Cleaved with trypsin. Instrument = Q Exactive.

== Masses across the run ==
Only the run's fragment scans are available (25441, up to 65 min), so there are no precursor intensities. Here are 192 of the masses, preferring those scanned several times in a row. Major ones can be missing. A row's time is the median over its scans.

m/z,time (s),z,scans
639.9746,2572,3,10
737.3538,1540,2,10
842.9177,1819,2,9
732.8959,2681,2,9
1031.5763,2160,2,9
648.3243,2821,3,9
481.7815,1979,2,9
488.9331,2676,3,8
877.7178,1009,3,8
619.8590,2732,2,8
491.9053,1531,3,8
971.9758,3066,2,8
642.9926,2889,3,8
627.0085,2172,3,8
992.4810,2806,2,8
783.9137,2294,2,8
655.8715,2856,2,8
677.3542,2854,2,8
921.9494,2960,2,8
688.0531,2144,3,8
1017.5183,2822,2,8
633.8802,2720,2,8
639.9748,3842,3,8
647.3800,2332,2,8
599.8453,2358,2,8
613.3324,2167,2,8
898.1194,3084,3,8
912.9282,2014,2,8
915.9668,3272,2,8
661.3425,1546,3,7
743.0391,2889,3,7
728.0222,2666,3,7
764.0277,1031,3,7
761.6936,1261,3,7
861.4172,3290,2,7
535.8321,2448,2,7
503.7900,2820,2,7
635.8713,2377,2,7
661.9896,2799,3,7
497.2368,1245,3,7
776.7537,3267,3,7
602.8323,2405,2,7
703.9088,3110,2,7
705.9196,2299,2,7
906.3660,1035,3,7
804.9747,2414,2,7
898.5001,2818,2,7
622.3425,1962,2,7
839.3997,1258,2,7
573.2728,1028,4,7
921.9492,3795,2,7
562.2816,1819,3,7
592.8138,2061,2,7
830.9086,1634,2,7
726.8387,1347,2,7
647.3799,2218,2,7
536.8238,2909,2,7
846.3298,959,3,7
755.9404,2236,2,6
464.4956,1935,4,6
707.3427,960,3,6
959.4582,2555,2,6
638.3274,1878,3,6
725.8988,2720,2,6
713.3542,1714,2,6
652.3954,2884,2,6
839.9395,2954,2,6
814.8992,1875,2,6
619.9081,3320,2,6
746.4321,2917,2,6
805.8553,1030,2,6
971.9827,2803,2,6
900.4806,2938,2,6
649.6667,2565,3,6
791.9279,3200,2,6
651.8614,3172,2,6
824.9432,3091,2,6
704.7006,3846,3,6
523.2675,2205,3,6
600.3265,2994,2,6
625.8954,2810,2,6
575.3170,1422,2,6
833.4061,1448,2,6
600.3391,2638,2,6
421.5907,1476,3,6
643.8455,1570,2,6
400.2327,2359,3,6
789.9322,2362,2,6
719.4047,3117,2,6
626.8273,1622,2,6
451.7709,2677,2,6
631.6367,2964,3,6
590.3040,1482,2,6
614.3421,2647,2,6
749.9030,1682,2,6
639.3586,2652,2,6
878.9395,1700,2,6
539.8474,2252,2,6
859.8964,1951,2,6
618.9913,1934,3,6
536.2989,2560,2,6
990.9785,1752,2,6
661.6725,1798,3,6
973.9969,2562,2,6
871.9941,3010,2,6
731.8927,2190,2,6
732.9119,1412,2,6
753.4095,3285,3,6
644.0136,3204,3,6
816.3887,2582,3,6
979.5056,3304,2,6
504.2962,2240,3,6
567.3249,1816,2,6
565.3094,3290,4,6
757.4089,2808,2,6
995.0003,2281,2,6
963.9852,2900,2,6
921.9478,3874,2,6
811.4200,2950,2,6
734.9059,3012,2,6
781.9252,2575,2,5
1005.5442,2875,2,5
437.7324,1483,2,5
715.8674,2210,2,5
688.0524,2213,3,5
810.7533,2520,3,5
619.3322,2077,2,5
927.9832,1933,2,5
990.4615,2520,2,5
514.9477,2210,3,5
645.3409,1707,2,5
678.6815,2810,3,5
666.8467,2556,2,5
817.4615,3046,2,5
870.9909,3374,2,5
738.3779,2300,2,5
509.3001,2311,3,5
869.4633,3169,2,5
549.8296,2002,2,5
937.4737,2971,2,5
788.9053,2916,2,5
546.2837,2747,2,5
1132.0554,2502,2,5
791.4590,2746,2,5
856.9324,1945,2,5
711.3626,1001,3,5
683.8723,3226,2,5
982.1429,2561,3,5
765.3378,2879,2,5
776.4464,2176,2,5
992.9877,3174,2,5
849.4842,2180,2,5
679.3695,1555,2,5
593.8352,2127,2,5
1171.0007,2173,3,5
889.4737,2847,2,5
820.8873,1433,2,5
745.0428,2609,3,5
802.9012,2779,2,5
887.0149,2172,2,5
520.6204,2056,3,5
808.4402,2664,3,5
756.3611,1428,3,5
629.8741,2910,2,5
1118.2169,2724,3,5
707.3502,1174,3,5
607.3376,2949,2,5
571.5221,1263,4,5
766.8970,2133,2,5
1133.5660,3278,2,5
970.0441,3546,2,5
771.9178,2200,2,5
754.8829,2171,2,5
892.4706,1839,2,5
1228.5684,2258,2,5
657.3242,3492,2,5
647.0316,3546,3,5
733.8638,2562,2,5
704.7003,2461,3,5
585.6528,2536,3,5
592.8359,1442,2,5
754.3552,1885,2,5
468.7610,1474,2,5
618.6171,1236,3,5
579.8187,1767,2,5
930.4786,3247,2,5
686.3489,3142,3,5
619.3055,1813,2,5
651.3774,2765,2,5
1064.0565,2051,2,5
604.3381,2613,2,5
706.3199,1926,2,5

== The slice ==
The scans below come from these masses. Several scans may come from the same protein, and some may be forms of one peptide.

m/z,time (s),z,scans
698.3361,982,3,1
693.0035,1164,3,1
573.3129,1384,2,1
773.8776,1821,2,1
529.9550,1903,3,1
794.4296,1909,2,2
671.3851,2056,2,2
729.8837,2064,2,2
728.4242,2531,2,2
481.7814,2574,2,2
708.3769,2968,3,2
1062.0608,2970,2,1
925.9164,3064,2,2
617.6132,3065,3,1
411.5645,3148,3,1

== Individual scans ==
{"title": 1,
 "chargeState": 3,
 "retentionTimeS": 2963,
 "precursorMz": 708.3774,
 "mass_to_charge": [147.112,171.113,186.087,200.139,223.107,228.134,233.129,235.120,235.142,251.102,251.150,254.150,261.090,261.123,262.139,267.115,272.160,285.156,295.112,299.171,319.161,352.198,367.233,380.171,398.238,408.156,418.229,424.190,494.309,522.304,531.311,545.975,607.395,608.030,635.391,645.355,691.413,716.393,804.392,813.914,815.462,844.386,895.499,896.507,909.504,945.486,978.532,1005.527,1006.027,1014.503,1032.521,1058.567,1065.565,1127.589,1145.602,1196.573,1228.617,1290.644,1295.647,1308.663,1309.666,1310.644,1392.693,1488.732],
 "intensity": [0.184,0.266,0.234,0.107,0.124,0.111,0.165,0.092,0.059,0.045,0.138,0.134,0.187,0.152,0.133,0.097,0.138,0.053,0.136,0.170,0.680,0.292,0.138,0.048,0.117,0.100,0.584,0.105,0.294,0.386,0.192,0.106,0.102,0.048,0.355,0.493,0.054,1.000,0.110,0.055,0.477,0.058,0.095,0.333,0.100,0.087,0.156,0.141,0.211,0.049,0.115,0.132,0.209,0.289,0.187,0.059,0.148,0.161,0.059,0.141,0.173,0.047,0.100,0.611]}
Peptide call: IGITLHPYYSYVANIVGDK
Reliability: 0.90
Not ruled out: IGTILHPYYSYVANIVGDK (0.05)
Fragment matches, taking the likeliest candidate: {"y1": 147.112, "b2": 171.113, "internal AN": 186.087, "internal NI-CO": 200.139, "internal YS-CO": 223.107, "internal NI": 228.134, "internal PY-CO": 233.129, "internal HP": 235.120, "internal YS": 251.102, "internal LH": 251.150, "internal GIT-H2O": 254.150, "internal PY": 261.123, "y2": 262.139, "internal GIT": 272.160, "internal VAN": 285.156, "internal ANI": 299.171, "y3": 319.161, "internal TLH": 352.198, "b4-H2O": 367.233, "internal VANI": 398.238, "y4": 418.229, "internal PYY": 424.190, "y5": 531.311, "a6": 607.395, "b6": 635.391, "y6": 645.355, "y7": 716.393, "y14-H2O(2+)": 804.392, "y8": 815.462, "b8": 895.499, "y9": 978.532, "y18(2+)": 1005.527, "y18(2+)+i": 1006.027, "b9": 1058.567, "y10": 1065.565, "b10-H2O": 1127.589, "b10": 1145.602, "y11": 1228.617, "b11-H2O": 1290.644, "b11": 1308.663, "b11+i": 1309.666, "y13": 1488.732}

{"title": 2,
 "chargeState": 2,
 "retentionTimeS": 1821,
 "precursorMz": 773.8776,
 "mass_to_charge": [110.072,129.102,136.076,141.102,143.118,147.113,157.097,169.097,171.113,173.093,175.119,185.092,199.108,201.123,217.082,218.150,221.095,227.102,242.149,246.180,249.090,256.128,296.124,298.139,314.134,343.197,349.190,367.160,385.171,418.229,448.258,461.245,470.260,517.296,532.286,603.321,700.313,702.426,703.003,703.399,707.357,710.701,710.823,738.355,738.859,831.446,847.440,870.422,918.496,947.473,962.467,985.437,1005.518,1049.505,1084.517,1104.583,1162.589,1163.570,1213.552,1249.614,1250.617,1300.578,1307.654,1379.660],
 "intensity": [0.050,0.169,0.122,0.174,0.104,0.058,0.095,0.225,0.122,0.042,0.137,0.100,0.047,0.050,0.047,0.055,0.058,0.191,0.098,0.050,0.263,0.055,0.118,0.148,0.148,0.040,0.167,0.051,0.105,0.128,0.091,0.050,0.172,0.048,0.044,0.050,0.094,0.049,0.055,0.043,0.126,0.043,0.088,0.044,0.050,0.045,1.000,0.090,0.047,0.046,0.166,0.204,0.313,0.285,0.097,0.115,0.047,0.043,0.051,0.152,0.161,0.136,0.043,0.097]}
Peptide call: APESLSDPFAASAQR
Reliability: 0.99
Fragment matches: {"a2": 141.102, "b2": 169.097, "y1": 175.119, "internal PES-H2O": 296.124, "b3": 298.139, "internal PES": 314.134, "b4-H2O": 367.160, "b4": 385.171, "y4": 461.245, "y5": 532.286, "y6": 603.321, "b7": 700.313, "y14(2+)": 738.355, "y14(2+)+i": 738.859, "y8": 847.440, "y9": 962.467, "y10": 1049.505, "y11": 1162.589, "y12": 1249.614, "y12+i": 1250.617}

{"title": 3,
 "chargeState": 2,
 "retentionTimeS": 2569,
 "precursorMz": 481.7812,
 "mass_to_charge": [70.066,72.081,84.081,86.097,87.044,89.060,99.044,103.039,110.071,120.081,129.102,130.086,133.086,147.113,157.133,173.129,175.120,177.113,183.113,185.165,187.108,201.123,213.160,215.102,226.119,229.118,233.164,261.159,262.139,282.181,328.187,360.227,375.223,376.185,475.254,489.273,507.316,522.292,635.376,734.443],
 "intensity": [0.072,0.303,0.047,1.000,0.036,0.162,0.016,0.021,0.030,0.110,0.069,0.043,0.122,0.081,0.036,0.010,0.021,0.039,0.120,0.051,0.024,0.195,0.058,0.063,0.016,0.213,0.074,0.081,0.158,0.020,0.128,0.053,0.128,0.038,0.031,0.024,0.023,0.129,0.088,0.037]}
Peptide call: LDVLFLDK
Reliability: 0.99
Fragment matches: {"Imm-V": 72.081, "Imm-K-NH3": 84.081, "Imm-L/I": 86.097, "Imm-F": 120.081, "y1-H2O": 129.102, "y1-NH3": 130.086, "y1": 147.113, "internal VL-CO": 185.165, "internal DV-CO": 187.108, "a2": 201.123, "internal VL": 213.160, "internal DV": 215.102, "b2": 229.118, "internal LF-CO": 233.164, "internal LF": 261.159, "y2": 262.139, "b3": 328.187, "internal VLF": 360.227, "y3": 375.223, "internal FLD": 376.185, "internal DVLF": 475.254, "internal LFLD": 489.273, "y4": 522.292, "y5": 635.376, "y6": 734.443}

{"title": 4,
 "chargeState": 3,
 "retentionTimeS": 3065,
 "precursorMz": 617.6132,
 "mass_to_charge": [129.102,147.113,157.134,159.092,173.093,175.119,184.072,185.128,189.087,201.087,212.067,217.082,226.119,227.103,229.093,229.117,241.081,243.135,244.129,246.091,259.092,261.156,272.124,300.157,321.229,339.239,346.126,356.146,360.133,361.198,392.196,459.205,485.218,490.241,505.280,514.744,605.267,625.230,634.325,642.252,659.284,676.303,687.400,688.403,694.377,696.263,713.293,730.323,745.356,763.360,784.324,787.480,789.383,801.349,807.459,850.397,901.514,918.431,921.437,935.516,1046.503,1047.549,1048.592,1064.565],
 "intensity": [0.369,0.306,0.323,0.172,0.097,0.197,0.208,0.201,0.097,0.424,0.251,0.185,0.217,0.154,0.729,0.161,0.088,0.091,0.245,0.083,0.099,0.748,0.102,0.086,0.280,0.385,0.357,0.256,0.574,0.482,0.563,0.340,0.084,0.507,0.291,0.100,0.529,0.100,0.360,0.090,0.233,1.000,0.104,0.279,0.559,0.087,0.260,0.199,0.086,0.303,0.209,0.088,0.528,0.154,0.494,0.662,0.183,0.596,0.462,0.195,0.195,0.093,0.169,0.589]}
Peptide call: SNMVEAAAEANEELMNK
Reliability: 0.90
Fragment matches: {"y1-H2O": 129.102, "y1": 147.113, "b2-H2O": 184.072, "y2-NH3": 244.129, "y2": 261.156, "y3": 392.196, "y4": 505.280, "y5": 634.325, "y6-H2O": 745.356, "y6": 763.360}

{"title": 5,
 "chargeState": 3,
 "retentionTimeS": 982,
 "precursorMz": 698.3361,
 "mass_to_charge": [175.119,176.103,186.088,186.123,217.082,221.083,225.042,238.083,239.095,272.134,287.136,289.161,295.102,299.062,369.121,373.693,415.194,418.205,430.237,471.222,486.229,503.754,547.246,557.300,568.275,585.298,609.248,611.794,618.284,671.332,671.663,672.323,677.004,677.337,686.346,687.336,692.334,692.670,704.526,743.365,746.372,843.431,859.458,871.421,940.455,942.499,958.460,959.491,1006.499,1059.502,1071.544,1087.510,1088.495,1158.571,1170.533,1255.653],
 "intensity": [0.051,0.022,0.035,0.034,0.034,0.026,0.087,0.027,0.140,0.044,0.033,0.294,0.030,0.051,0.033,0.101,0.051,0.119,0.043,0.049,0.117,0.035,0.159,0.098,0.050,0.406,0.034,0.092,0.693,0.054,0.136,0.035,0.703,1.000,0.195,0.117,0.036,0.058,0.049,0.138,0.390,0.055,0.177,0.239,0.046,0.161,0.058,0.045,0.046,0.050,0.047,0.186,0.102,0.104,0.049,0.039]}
Peptide call: REEAVTGQSEM[Oxidation]LKAEENR
Reliability: 0.99
Fragment matches: {"y1": 175.119, "internal GQ": 186.088, "internal SE": 217.082, "y2-NH3": 272.134, "internal TGQ": 287.136, "y2": 289.161, "y6(2+)": 373.693, "b3": 415.194, "y3": 418.205, "y7(2+)": 430.237, "b9-NH3(2+)": 471.222, "b4": 486.229, "y8(2+)": 503.754, "y4": 547.246, "a5": 557.300, "y9(2+)": 568.275, "b5": 585.298, "y10(2+)": 611.794, "y5": 618.284, "parent-CH4SO(3+)": 677.004, "parent-CH4SO(3+)+i": 677.337, "b6": 686.346, "parent-H2O(3+)": 692.334, "parent-H2O(3+)+i": 692.670, "b7": 743.365, "y6": 746.372, "a8": 843.431, "y7": 859.458, "b8": 871.421, "b9-H2O": 940.455, "y8-CH4SO": 942.499, "b9": 958.460, "y8": 1006.499, "a10": 1059.502, "y9-CH4SO": 1071.544, "b10": 1087.510, "y10-CH4SO": 1158.571, "b11-CH4SO": 1170.533}

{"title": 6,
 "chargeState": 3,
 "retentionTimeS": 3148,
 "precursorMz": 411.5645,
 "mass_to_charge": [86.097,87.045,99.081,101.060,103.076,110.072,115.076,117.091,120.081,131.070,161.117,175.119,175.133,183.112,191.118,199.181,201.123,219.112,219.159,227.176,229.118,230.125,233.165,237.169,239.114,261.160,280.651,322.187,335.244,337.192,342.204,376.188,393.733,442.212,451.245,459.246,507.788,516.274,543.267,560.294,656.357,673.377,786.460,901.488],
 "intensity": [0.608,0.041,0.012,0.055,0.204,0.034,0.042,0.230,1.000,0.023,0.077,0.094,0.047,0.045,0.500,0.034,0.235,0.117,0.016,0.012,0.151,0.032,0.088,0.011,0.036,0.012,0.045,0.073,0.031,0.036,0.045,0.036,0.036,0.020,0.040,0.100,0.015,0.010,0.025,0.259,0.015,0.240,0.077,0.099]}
Peptide call: AFLDILTHFR
Reliability: 0.99
Fragment matches: {"Imm-L/I": 86.097, "Imm-H": 110.072, "Imm-F": 120.081, "y1": 175.119, "a2": 191.118, "internal IL-CO": 199.181, "internal LD-CO": 201.123, "b2": 219.112, "internal IL": 227.176, "internal LD": 229.118, "y3(2+)": 230.125, "internal FL-CO": 233.165, "internal TH": 239.114, "internal FL": 261.160, "y4(2+)": 280.651, "y2": 322.187, "y5(2+)": 337.192, "internal LDI": 342.204, "internal FLD": 376.188, "y6(2+)": 393.733, "y7(2+)": 451.245, "y3": 459.246, "y8(2+)": 507.788, "y4-NH3": 543.267, "y4": 560.294, "y5-NH3": 656.357, "y5": 673.377, "y6": 786.460, "y7": 901.488}

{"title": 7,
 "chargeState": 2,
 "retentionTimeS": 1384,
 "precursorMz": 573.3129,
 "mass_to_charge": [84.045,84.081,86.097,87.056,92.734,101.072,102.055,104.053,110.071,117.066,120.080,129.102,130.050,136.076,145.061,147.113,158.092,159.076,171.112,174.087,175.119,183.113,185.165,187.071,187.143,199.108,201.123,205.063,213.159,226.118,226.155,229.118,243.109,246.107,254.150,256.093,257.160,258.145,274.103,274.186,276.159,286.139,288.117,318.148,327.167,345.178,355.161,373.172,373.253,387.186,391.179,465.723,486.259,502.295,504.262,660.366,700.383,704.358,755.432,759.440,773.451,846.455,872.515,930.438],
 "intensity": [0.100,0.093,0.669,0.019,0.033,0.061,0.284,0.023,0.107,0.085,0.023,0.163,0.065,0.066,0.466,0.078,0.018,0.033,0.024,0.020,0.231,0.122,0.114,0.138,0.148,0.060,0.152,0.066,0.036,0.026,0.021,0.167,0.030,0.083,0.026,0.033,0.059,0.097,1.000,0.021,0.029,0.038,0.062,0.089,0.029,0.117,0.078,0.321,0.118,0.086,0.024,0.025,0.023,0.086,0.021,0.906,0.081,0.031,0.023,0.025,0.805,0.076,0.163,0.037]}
Peptide call: SGEVISAEVVR
Reliability: 0.99
Fragment matches: {"Imm-E-H2O": 84.045, "Imm-L/I": 86.097, "Imm-E": 102.055, "a2": 117.066, "b2": 145.061, "y1-NH3": 158.092, "internal SA": 159.076, "y1": 175.119, "internal IS-H2O": 183.113, "internal VI-CO": 185.165, "internal GE": 187.071, "internal IS": 201.123, "internal VI": 213.159, "internal EV": 229.118, "a3": 246.107, "b3-H2O": 256.093, "y2-NH3": 257.160, "b3": 274.103, "y2": 274.186, "internal GEV": 286.139, "internal SAE": 288.117, "a4": 345.178, "b4-H2O": 355.161, "b4": 373.172, "y3": 373.253, "internal SAEV": 387.186, "b5": 486.259, "y4": 502.295, "y6": 660.366, "y7-H2O": 755.432, "y7": 773.451, "y8": 872.515}

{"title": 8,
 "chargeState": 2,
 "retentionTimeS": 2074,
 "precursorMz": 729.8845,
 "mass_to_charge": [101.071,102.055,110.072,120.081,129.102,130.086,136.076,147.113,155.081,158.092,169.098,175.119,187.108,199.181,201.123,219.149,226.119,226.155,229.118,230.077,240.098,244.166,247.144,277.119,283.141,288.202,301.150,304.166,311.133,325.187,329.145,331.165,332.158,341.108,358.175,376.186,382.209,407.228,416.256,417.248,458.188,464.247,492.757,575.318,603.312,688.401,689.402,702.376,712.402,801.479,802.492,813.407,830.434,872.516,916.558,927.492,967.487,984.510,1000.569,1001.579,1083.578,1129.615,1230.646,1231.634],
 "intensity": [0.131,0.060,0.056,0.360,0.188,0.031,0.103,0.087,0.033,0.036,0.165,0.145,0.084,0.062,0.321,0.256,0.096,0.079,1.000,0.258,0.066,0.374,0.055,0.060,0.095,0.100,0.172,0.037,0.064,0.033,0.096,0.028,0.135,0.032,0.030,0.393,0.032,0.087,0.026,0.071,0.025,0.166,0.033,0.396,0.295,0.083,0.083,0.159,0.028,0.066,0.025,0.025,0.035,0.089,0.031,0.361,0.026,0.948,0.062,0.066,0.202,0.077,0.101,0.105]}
Peptide call: VEFVGPQVGEELR
Reliability: 0.99
Fragment matches: {"Imm-Q": 101.071, "Imm-E": 102.055, "Imm-F": 120.081, "internal GP": 155.081, "y1-NH3": 158.092, "y1": 175.119, "a2": 201.123, "internal FV-CO": 219.149, "internal PQ": 226.119, "b2": 229.118, "internal FV": 247.144, "internal EF": 277.119, "internal GPQ": 283.141, "y2": 288.202, "internal FVG": 304.166, "internal PQV": 325.187, "b3-H2O": 358.175, "b3": 376.186, "internal VGPQ": 382.209, "y3": 417.248, "y8(2+)": 464.247, "y9(2+)": 492.757, "y5": 603.312, "y6": 702.376, "y7-NH3": 813.407, "y7": 830.434, "y8": 927.492, "y9-NH3": 967.487, "y9": 984.510, "y10": 1083.578, "y11": 1230.646}
Probable second peptide in the scan: GGDVEQALLPAYPK/2 at m/z 729.38, with y1 147.113, b3 230.077, y2 244.166, b4 329.145, y3 407.228, b5 458.188, y5 575.318, y6 688.401

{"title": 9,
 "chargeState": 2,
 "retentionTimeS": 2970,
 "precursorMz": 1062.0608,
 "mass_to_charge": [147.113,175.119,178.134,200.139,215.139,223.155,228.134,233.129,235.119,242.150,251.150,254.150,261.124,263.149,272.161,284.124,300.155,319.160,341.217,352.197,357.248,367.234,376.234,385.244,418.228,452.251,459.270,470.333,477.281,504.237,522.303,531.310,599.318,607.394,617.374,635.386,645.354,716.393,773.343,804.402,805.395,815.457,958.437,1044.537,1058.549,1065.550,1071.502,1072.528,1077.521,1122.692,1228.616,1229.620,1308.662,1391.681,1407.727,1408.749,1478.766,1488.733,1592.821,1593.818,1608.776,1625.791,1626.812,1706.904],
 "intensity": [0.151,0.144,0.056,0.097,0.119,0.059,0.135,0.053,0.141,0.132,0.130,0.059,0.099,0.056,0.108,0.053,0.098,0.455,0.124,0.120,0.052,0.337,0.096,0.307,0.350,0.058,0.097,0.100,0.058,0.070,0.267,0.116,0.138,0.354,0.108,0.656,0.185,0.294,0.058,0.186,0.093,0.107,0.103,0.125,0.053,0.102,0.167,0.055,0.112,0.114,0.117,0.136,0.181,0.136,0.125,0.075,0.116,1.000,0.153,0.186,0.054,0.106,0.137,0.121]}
Same neutral mass as scan 1, at another charge and at about the same time. The peaks in common include scan 1's y4, y5, y6, y7, y8, y10, y11 and y13.
Peptide call: IGITLHPYYSYVANIVGDK
Reliability: 0.95
Fragment matches: {"y1": 147.113, "internal NI-CO": 200.139, "internal IT": 215.139, "internal LH-CO": 223.155, "internal NI": 228.134, "internal PY-CO": 233.129, "internal HP": 235.119, "internal LH": 251.150, "internal GIT-H2O": 254.150, "internal PY": 261.124, "internal GIT": 272.161, "y3": 319.160, "internal TLH": 352.197, "a4": 357.248, "b4-H2O": 367.234, "b4": 385.244, "y4": 418.228, "y5": 531.310, "a6": 607.394, "b6-H2O": 617.374, "b6": 635.386, "y6": 645.354, "y7": 716.393, "internal PYYSYV": 773.343, "y14-H2O(2+)": 804.402, "y8": 815.457, "y10": 1065.550, "y11": 1228.616, "y11+i": 1229.620, "b11": 1308.662, "y12": 1391.681, "b12": 1407.727, "b13": 1478.766, "y13": 1488.733, "y14-NH3": 1608.776, "y14": 1625.791}

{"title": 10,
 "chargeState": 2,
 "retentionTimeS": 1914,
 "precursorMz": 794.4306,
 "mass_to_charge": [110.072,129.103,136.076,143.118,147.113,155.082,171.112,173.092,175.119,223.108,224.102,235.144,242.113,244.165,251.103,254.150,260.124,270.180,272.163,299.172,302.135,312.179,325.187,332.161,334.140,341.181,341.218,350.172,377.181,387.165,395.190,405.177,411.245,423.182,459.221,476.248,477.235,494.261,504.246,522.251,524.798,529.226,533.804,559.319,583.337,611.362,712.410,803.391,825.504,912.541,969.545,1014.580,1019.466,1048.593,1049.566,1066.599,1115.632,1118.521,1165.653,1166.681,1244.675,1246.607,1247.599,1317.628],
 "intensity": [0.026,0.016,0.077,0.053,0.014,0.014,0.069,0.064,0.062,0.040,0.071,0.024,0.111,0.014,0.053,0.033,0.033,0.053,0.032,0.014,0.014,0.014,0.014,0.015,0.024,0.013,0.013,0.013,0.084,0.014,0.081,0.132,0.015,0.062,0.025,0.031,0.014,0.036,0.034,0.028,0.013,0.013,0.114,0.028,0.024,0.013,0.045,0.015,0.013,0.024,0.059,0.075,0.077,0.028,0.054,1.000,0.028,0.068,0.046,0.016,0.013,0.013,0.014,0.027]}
Peptide call: ATSYVPGSITSIVHR
Reliability: 0.99
Fragment matches: {"Imm-H": 110.072, "Imm-Y": 136.076, "b2-H2O": 155.082, "b2": 173.092, "y1": 175.119, "internal SY-CO": 223.108, "b3-H2O": 242.113, "internal SY": 251.103, "internal VPG": 254.150, "b3": 260.124, "y2": 312.179, "internal SYV-H2O": 332.161, "internal VPGS": 341.181, "internal SYV": 350.172, "a4": 395.190, "b4-H2O": 405.177, "y3": 411.245, "b4": 423.182, "a5": 494.261, "b5-H2O": 504.246, "b5": 522.251, "y10-H2O(2+)": 524.798, "y10(2+)": 533.804, "y11(2+)": 583.337, "y5": 611.362, "y6": 712.410, "y7": 825.504, "y9": 969.545, "y10-H2O": 1048.593, "y10-NH3": 1049.566, "y10": 1066.599}

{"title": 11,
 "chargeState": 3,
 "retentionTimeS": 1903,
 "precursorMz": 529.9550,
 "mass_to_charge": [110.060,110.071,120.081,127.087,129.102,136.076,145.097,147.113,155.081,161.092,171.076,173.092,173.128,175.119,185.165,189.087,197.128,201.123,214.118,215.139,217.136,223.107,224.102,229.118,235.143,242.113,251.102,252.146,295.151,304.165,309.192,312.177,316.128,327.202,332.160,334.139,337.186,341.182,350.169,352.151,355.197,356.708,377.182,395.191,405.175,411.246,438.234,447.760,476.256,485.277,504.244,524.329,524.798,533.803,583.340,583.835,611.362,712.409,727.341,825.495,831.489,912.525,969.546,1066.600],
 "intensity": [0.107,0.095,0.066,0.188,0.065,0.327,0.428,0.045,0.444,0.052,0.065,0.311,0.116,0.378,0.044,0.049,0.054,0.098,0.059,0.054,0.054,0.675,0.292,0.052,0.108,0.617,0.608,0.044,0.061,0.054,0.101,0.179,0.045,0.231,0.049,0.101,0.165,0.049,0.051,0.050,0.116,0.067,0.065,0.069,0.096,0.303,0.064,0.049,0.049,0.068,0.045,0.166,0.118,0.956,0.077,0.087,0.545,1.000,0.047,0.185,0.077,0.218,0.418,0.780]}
Same neutral mass as scan 10, at another charge and at about the same time. Shared peaks include that scan's y3, y5, y6, y7, y9, y10, y10(2+) and y11(2+).
Peptide call: ATSYVPGSITSIVHR
Reliability: 0.99
Fragment matches: {"Imm-H": 110.071, "Imm-Y": 136.076, "a2": 145.097, "b2-H2O": 155.081, "internal TS-CO": 161.092, "internal TS-H2O": 171.076, "b2": 173.092, "internal SI-CO": 173.128, "y1": 175.119, "internal TS": 189.087, "internal VP": 197.128, "internal SI": 201.123, "internal IT": 215.139, "internal SY-CO": 223.107, "b3-H2O": 242.113, "internal SY": 251.102, "y2-NH3": 295.151, "y2": 312.177, "internal SYV-H2O": 332.160, "internal TSY-H2O": 334.139, "internal VPGS": 341.182, "internal SYV": 350.169, "internal TSY": 352.151, "internal PGSI": 355.197, "y6(2+)": 356.708, "b4-H2O": 405.175, "y3": 411.246, "y8-H2O(2+)": 447.760, "y9(2+)": 485.277, "b5-H2O": 504.244, "y4": 524.329, "y10-H2O(2+)": 524.798, "y10(2+)": 533.803, "y11(2+)": 583.340, "y5": 611.362, "y6": 712.409, "y7": 825.495, "y8": 912.525, "y9": 969.546, "y10": 1066.600}

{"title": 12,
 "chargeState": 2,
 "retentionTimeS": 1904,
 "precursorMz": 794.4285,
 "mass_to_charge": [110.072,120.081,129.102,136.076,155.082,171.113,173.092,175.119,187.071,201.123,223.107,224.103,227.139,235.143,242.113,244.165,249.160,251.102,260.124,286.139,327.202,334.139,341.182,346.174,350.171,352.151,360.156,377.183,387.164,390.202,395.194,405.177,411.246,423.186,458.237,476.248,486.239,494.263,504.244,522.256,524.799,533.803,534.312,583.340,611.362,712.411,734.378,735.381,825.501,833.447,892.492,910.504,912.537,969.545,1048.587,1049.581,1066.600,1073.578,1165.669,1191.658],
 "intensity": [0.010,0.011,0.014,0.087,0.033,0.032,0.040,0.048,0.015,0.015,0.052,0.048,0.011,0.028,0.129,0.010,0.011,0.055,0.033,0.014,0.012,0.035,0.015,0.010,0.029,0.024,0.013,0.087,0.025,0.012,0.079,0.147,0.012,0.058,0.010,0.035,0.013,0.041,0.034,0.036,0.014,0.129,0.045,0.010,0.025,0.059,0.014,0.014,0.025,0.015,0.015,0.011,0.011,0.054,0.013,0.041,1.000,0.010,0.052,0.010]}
Same neutral mass as scan 11, in a different charge state and at about the same time. The peaks in common include that scan's y3, y5, y6, y7, y9, y10, y10(2+) and y11(2+).
Peptide call: ATSYVPGSITSIVHR
Reliability: 0.99
Fragment matches: {"Imm-H": 110.072, "Imm-Y": 136.076, "b2-H2O": 155.082, "b2": 173.092, "y1": 175.119, "internal SI": 201.123, "internal SY-CO": 223.107, "b3-H2O": 242.113, "internal SY": 251.102, "b3": 260.124, "internal TSY-H2O": 334.139, "internal VPGS": 341.182, "internal SYV": 350.171, "internal TSY": 352.151, "a4": 395.194, "b4-H2O": 405.177, "y3": 411.246, "b4": 423.186, "a5": 494.263, "b5-H2O": 504.244, "b5": 522.256, "y10-H2O(2+)": 524.799, "y10(2+)": 533.803, "y11(2+)": 583.340, "y5": 611.362, "y6": 712.411, "y7": 825.501, "y9": 969.545, "y10-H2O": 1048.587, "y10-NH3": 1049.581, "y10": 1066.600, "y11": 1165.669}

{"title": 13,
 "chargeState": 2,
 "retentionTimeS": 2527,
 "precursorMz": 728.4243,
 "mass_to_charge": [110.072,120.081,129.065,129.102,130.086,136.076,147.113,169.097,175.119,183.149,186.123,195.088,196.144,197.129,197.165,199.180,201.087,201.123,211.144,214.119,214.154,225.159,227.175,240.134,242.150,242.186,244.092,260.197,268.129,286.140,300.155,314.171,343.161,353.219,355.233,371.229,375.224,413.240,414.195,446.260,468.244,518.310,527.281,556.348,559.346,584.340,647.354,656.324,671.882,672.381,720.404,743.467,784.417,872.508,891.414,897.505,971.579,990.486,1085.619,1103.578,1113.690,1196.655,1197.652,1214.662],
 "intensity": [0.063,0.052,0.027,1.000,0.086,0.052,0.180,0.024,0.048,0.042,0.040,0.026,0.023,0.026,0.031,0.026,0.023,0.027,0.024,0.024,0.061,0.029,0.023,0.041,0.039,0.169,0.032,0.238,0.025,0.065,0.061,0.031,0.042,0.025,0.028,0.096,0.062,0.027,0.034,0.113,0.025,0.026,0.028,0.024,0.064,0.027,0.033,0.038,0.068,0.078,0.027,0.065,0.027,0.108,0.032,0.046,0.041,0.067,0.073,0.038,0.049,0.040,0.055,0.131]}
Peptide call: LKENVEALIADLK
Reliability: 0.99
Fragment matches: {"y1-H2O": 129.102, "y1-NH3": 130.086, "y1": 147.113, "internal NV-CO": 186.123, "internal LI-CO": 199.180, "internal EA": 201.087, "internal NV": 214.119, "b2-NH3": 225.159, "internal LI": 227.175, "b2": 242.186, "internal EN": 244.092, "y2": 260.197, "internal VEA": 300.155, "internal EAL": 314.171, "internal ENV": 343.161, "b3-H2O": 353.219, "b3": 371.229, "y3": 375.224, "internal VEAL": 413.240, "internal NVEA": 414.195, "y4": 446.260, "b4-NH3": 468.244, "a5": 556.348, "y5": 559.346, "b5": 584.340, "y12(2+)": 671.882, "y12(2+)+i": 672.381, "y7": 743.467, "b7": 784.417, "y8": 872.508, "b8": 897.505, "y9": 971.579, "y10": 1085.619, "b11": 1196.655, "b11+i": 1197.652, "y11": 1214.662}

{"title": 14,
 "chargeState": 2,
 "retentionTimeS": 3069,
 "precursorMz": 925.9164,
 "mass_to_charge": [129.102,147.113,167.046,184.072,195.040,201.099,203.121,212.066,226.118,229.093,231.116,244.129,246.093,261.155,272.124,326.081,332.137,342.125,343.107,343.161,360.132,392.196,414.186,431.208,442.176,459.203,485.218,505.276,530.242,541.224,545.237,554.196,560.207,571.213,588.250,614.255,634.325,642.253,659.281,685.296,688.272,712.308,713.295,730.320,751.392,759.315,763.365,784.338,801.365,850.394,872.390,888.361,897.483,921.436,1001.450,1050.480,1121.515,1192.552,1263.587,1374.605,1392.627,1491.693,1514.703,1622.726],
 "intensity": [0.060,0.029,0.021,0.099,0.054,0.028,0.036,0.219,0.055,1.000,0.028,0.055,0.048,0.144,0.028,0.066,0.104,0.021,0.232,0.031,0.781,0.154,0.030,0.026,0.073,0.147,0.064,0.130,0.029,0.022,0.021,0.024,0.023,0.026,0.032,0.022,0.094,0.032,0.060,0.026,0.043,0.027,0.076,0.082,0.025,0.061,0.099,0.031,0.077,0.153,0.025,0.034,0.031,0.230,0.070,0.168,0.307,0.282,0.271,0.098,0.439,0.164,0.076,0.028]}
The same neutral mass as scan 4, in a different charge state and at about the same time. The peaks in common include that scan's y1, y2, y3, y4, y5 and y6.
Peptide call: SNMVEAAAEANEELMNK
Reliability: 0.90
Fragment matches: {"y1-H2O": 129.102, "y1": 147.113, "b2-H2O": 184.072, "y2-NH3": 244.129, "y2": 261.155, "y3": 392.196, "b4-H2O": 414.186, "y4": 505.276, "y9-H2O(2+)": 530.242, "b6-H2O": 614.255, "y5": 634.325, "b7-H2O": 685.296, "y6": 763.365}

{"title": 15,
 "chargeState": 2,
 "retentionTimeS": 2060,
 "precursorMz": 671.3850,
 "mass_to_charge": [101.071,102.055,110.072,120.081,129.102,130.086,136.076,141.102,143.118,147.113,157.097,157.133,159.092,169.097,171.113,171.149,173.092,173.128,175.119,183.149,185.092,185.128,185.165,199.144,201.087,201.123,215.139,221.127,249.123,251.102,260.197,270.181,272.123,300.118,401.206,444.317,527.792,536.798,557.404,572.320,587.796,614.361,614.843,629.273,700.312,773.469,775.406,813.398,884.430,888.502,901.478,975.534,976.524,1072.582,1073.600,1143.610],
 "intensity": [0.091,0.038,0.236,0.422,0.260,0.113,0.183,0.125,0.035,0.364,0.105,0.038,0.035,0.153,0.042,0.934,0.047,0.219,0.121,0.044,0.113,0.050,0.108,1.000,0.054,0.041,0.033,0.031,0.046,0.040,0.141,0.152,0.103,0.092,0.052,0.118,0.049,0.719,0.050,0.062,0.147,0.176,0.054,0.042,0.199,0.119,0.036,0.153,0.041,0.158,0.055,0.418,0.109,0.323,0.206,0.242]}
Peptide call: VVAPSDSELALIK
Reliability: 0.99
Fragment matches: {"Imm-E": 102.055, "y1-H2O": 129.102, "y1-NH3": 130.086, "internal AP-CO": 141.102, "internal VA-CO": 143.118, "y1": 147.113, "internal PS-CO": 157.097, "internal LA-CO": 157.133, "internal AP": 169.097, "internal VA": 171.113, "a2": 171.149, "internal PS": 185.092, "internal LA": 185.128, "b2": 199.144, "y2": 260.197, "b3": 270.181, "internal PSD": 300.118, "y4": 444.317, "y10-H2O(2+)": 527.792, "y10(2+)": 536.798, "y5": 557.404, "y11(2+)": 572.320, "internal PSDSEL": 629.273, "y7": 773.469, "y8": 888.502, "y9": 975.534, "y10": 1072.582}

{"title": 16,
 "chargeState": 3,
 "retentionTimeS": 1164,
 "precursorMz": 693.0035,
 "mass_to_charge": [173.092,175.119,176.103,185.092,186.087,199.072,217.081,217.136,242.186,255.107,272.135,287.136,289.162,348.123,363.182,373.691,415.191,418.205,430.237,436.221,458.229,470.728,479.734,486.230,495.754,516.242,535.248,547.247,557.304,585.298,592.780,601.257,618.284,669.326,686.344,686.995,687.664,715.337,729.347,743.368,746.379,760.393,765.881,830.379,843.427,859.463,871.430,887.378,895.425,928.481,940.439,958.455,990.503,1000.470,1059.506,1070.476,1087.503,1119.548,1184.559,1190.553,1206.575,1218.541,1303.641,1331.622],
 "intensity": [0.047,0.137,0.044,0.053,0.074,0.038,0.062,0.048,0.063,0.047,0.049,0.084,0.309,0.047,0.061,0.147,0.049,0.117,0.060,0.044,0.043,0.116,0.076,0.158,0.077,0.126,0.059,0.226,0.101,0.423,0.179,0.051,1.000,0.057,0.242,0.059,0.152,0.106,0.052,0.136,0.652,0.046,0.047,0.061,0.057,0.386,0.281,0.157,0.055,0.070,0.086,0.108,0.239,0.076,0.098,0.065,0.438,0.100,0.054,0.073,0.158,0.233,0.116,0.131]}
Against scan 5, the neutral mass is about 16.00 Da lighter. Shared peaks include scan 5's y2, y3, y4, y5, y6, y6(2+), y7 and y7(2+). Moved by the same mass, divided by the ion's charge: scan 5's y8 to 990.503, y8(2+) to 495.754.
Peptide call: REEAVTGQSEMLKAEENR
Reliability: 0.99
Fragment matches: {"y1": 175.119, "internal GQ": 186.087, "internal SE-H2O": 199.072, "internal SE": 217.081, "internal LK": 242.186, "y2-NH3": 272.135, "internal TGQ": 287.136, "y2": 289.162, "internal SEM": 348.123, "b7-H2O(2+)": 363.182, "y6(2+)": 373.691, "b3": 415.191, "y3": 418.205, "y7(2+)": 430.237, "b8(2+)": 436.221, "b9-H2O(2+)": 470.728, "b9(2+)": 479.734, "b4": 486.230, "y8(2+)": 495.754, "b10-H2O(2+)": 535.248, "y4": 547.247, "a5": 557.304, "b5": 585.298, "y5-NH3": 601.257, "y5": 618.284, "b6-NH3": 669.326, "b6": 686.344, "parent-H2O(3+)": 686.995, "y6-NH3": 729.347, "b7": 743.368, "y6": 746.379, "b14(2+)": 765.881, "a8": 843.427, "y7": 859.463, "b8": 871.430, "b9-H2O": 940.439, "b9": 958.455, "y8": 990.503, "a10": 1059.506, "b10-NH3": 1070.476, "b10": 1087.503, "y9": 1119.548, "a11": 1190.553, "y10": 1206.575, "b11": 1218.541, "b12": 1331.622}
Probable second peptide in the scan: AEPSLGDAQPEDR/2 at m/z 692.82, with y4 516.242, y6 715.337, y9 1000.470, y11 1184.559

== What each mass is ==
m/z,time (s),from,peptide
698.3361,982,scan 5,REEAVTGQSEM[Oxidation]LKAEENR
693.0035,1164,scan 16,REEAVTGQSEMLKAEENR
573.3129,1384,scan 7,SGEVISAEVVR
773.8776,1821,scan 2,APESLSDPFAASAQR
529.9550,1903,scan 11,ATSYVPGSITSIVHR
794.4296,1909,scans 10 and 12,ATSYVPGSITSIVHR
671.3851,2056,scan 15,VVAPSDSELALIK
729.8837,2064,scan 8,VEFVGPQVGEELR
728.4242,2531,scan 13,LKENVEALIADLK
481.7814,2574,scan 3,LDVLFLDK
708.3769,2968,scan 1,IGITLHPYYSYVANIVGDK
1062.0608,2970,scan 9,IGITLHPYYSYVANIVGDK
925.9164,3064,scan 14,SNMVEAAAEANEELMNK
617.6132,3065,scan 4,SNMVEAAAEANEELMNK
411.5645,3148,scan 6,AFLDILTHFR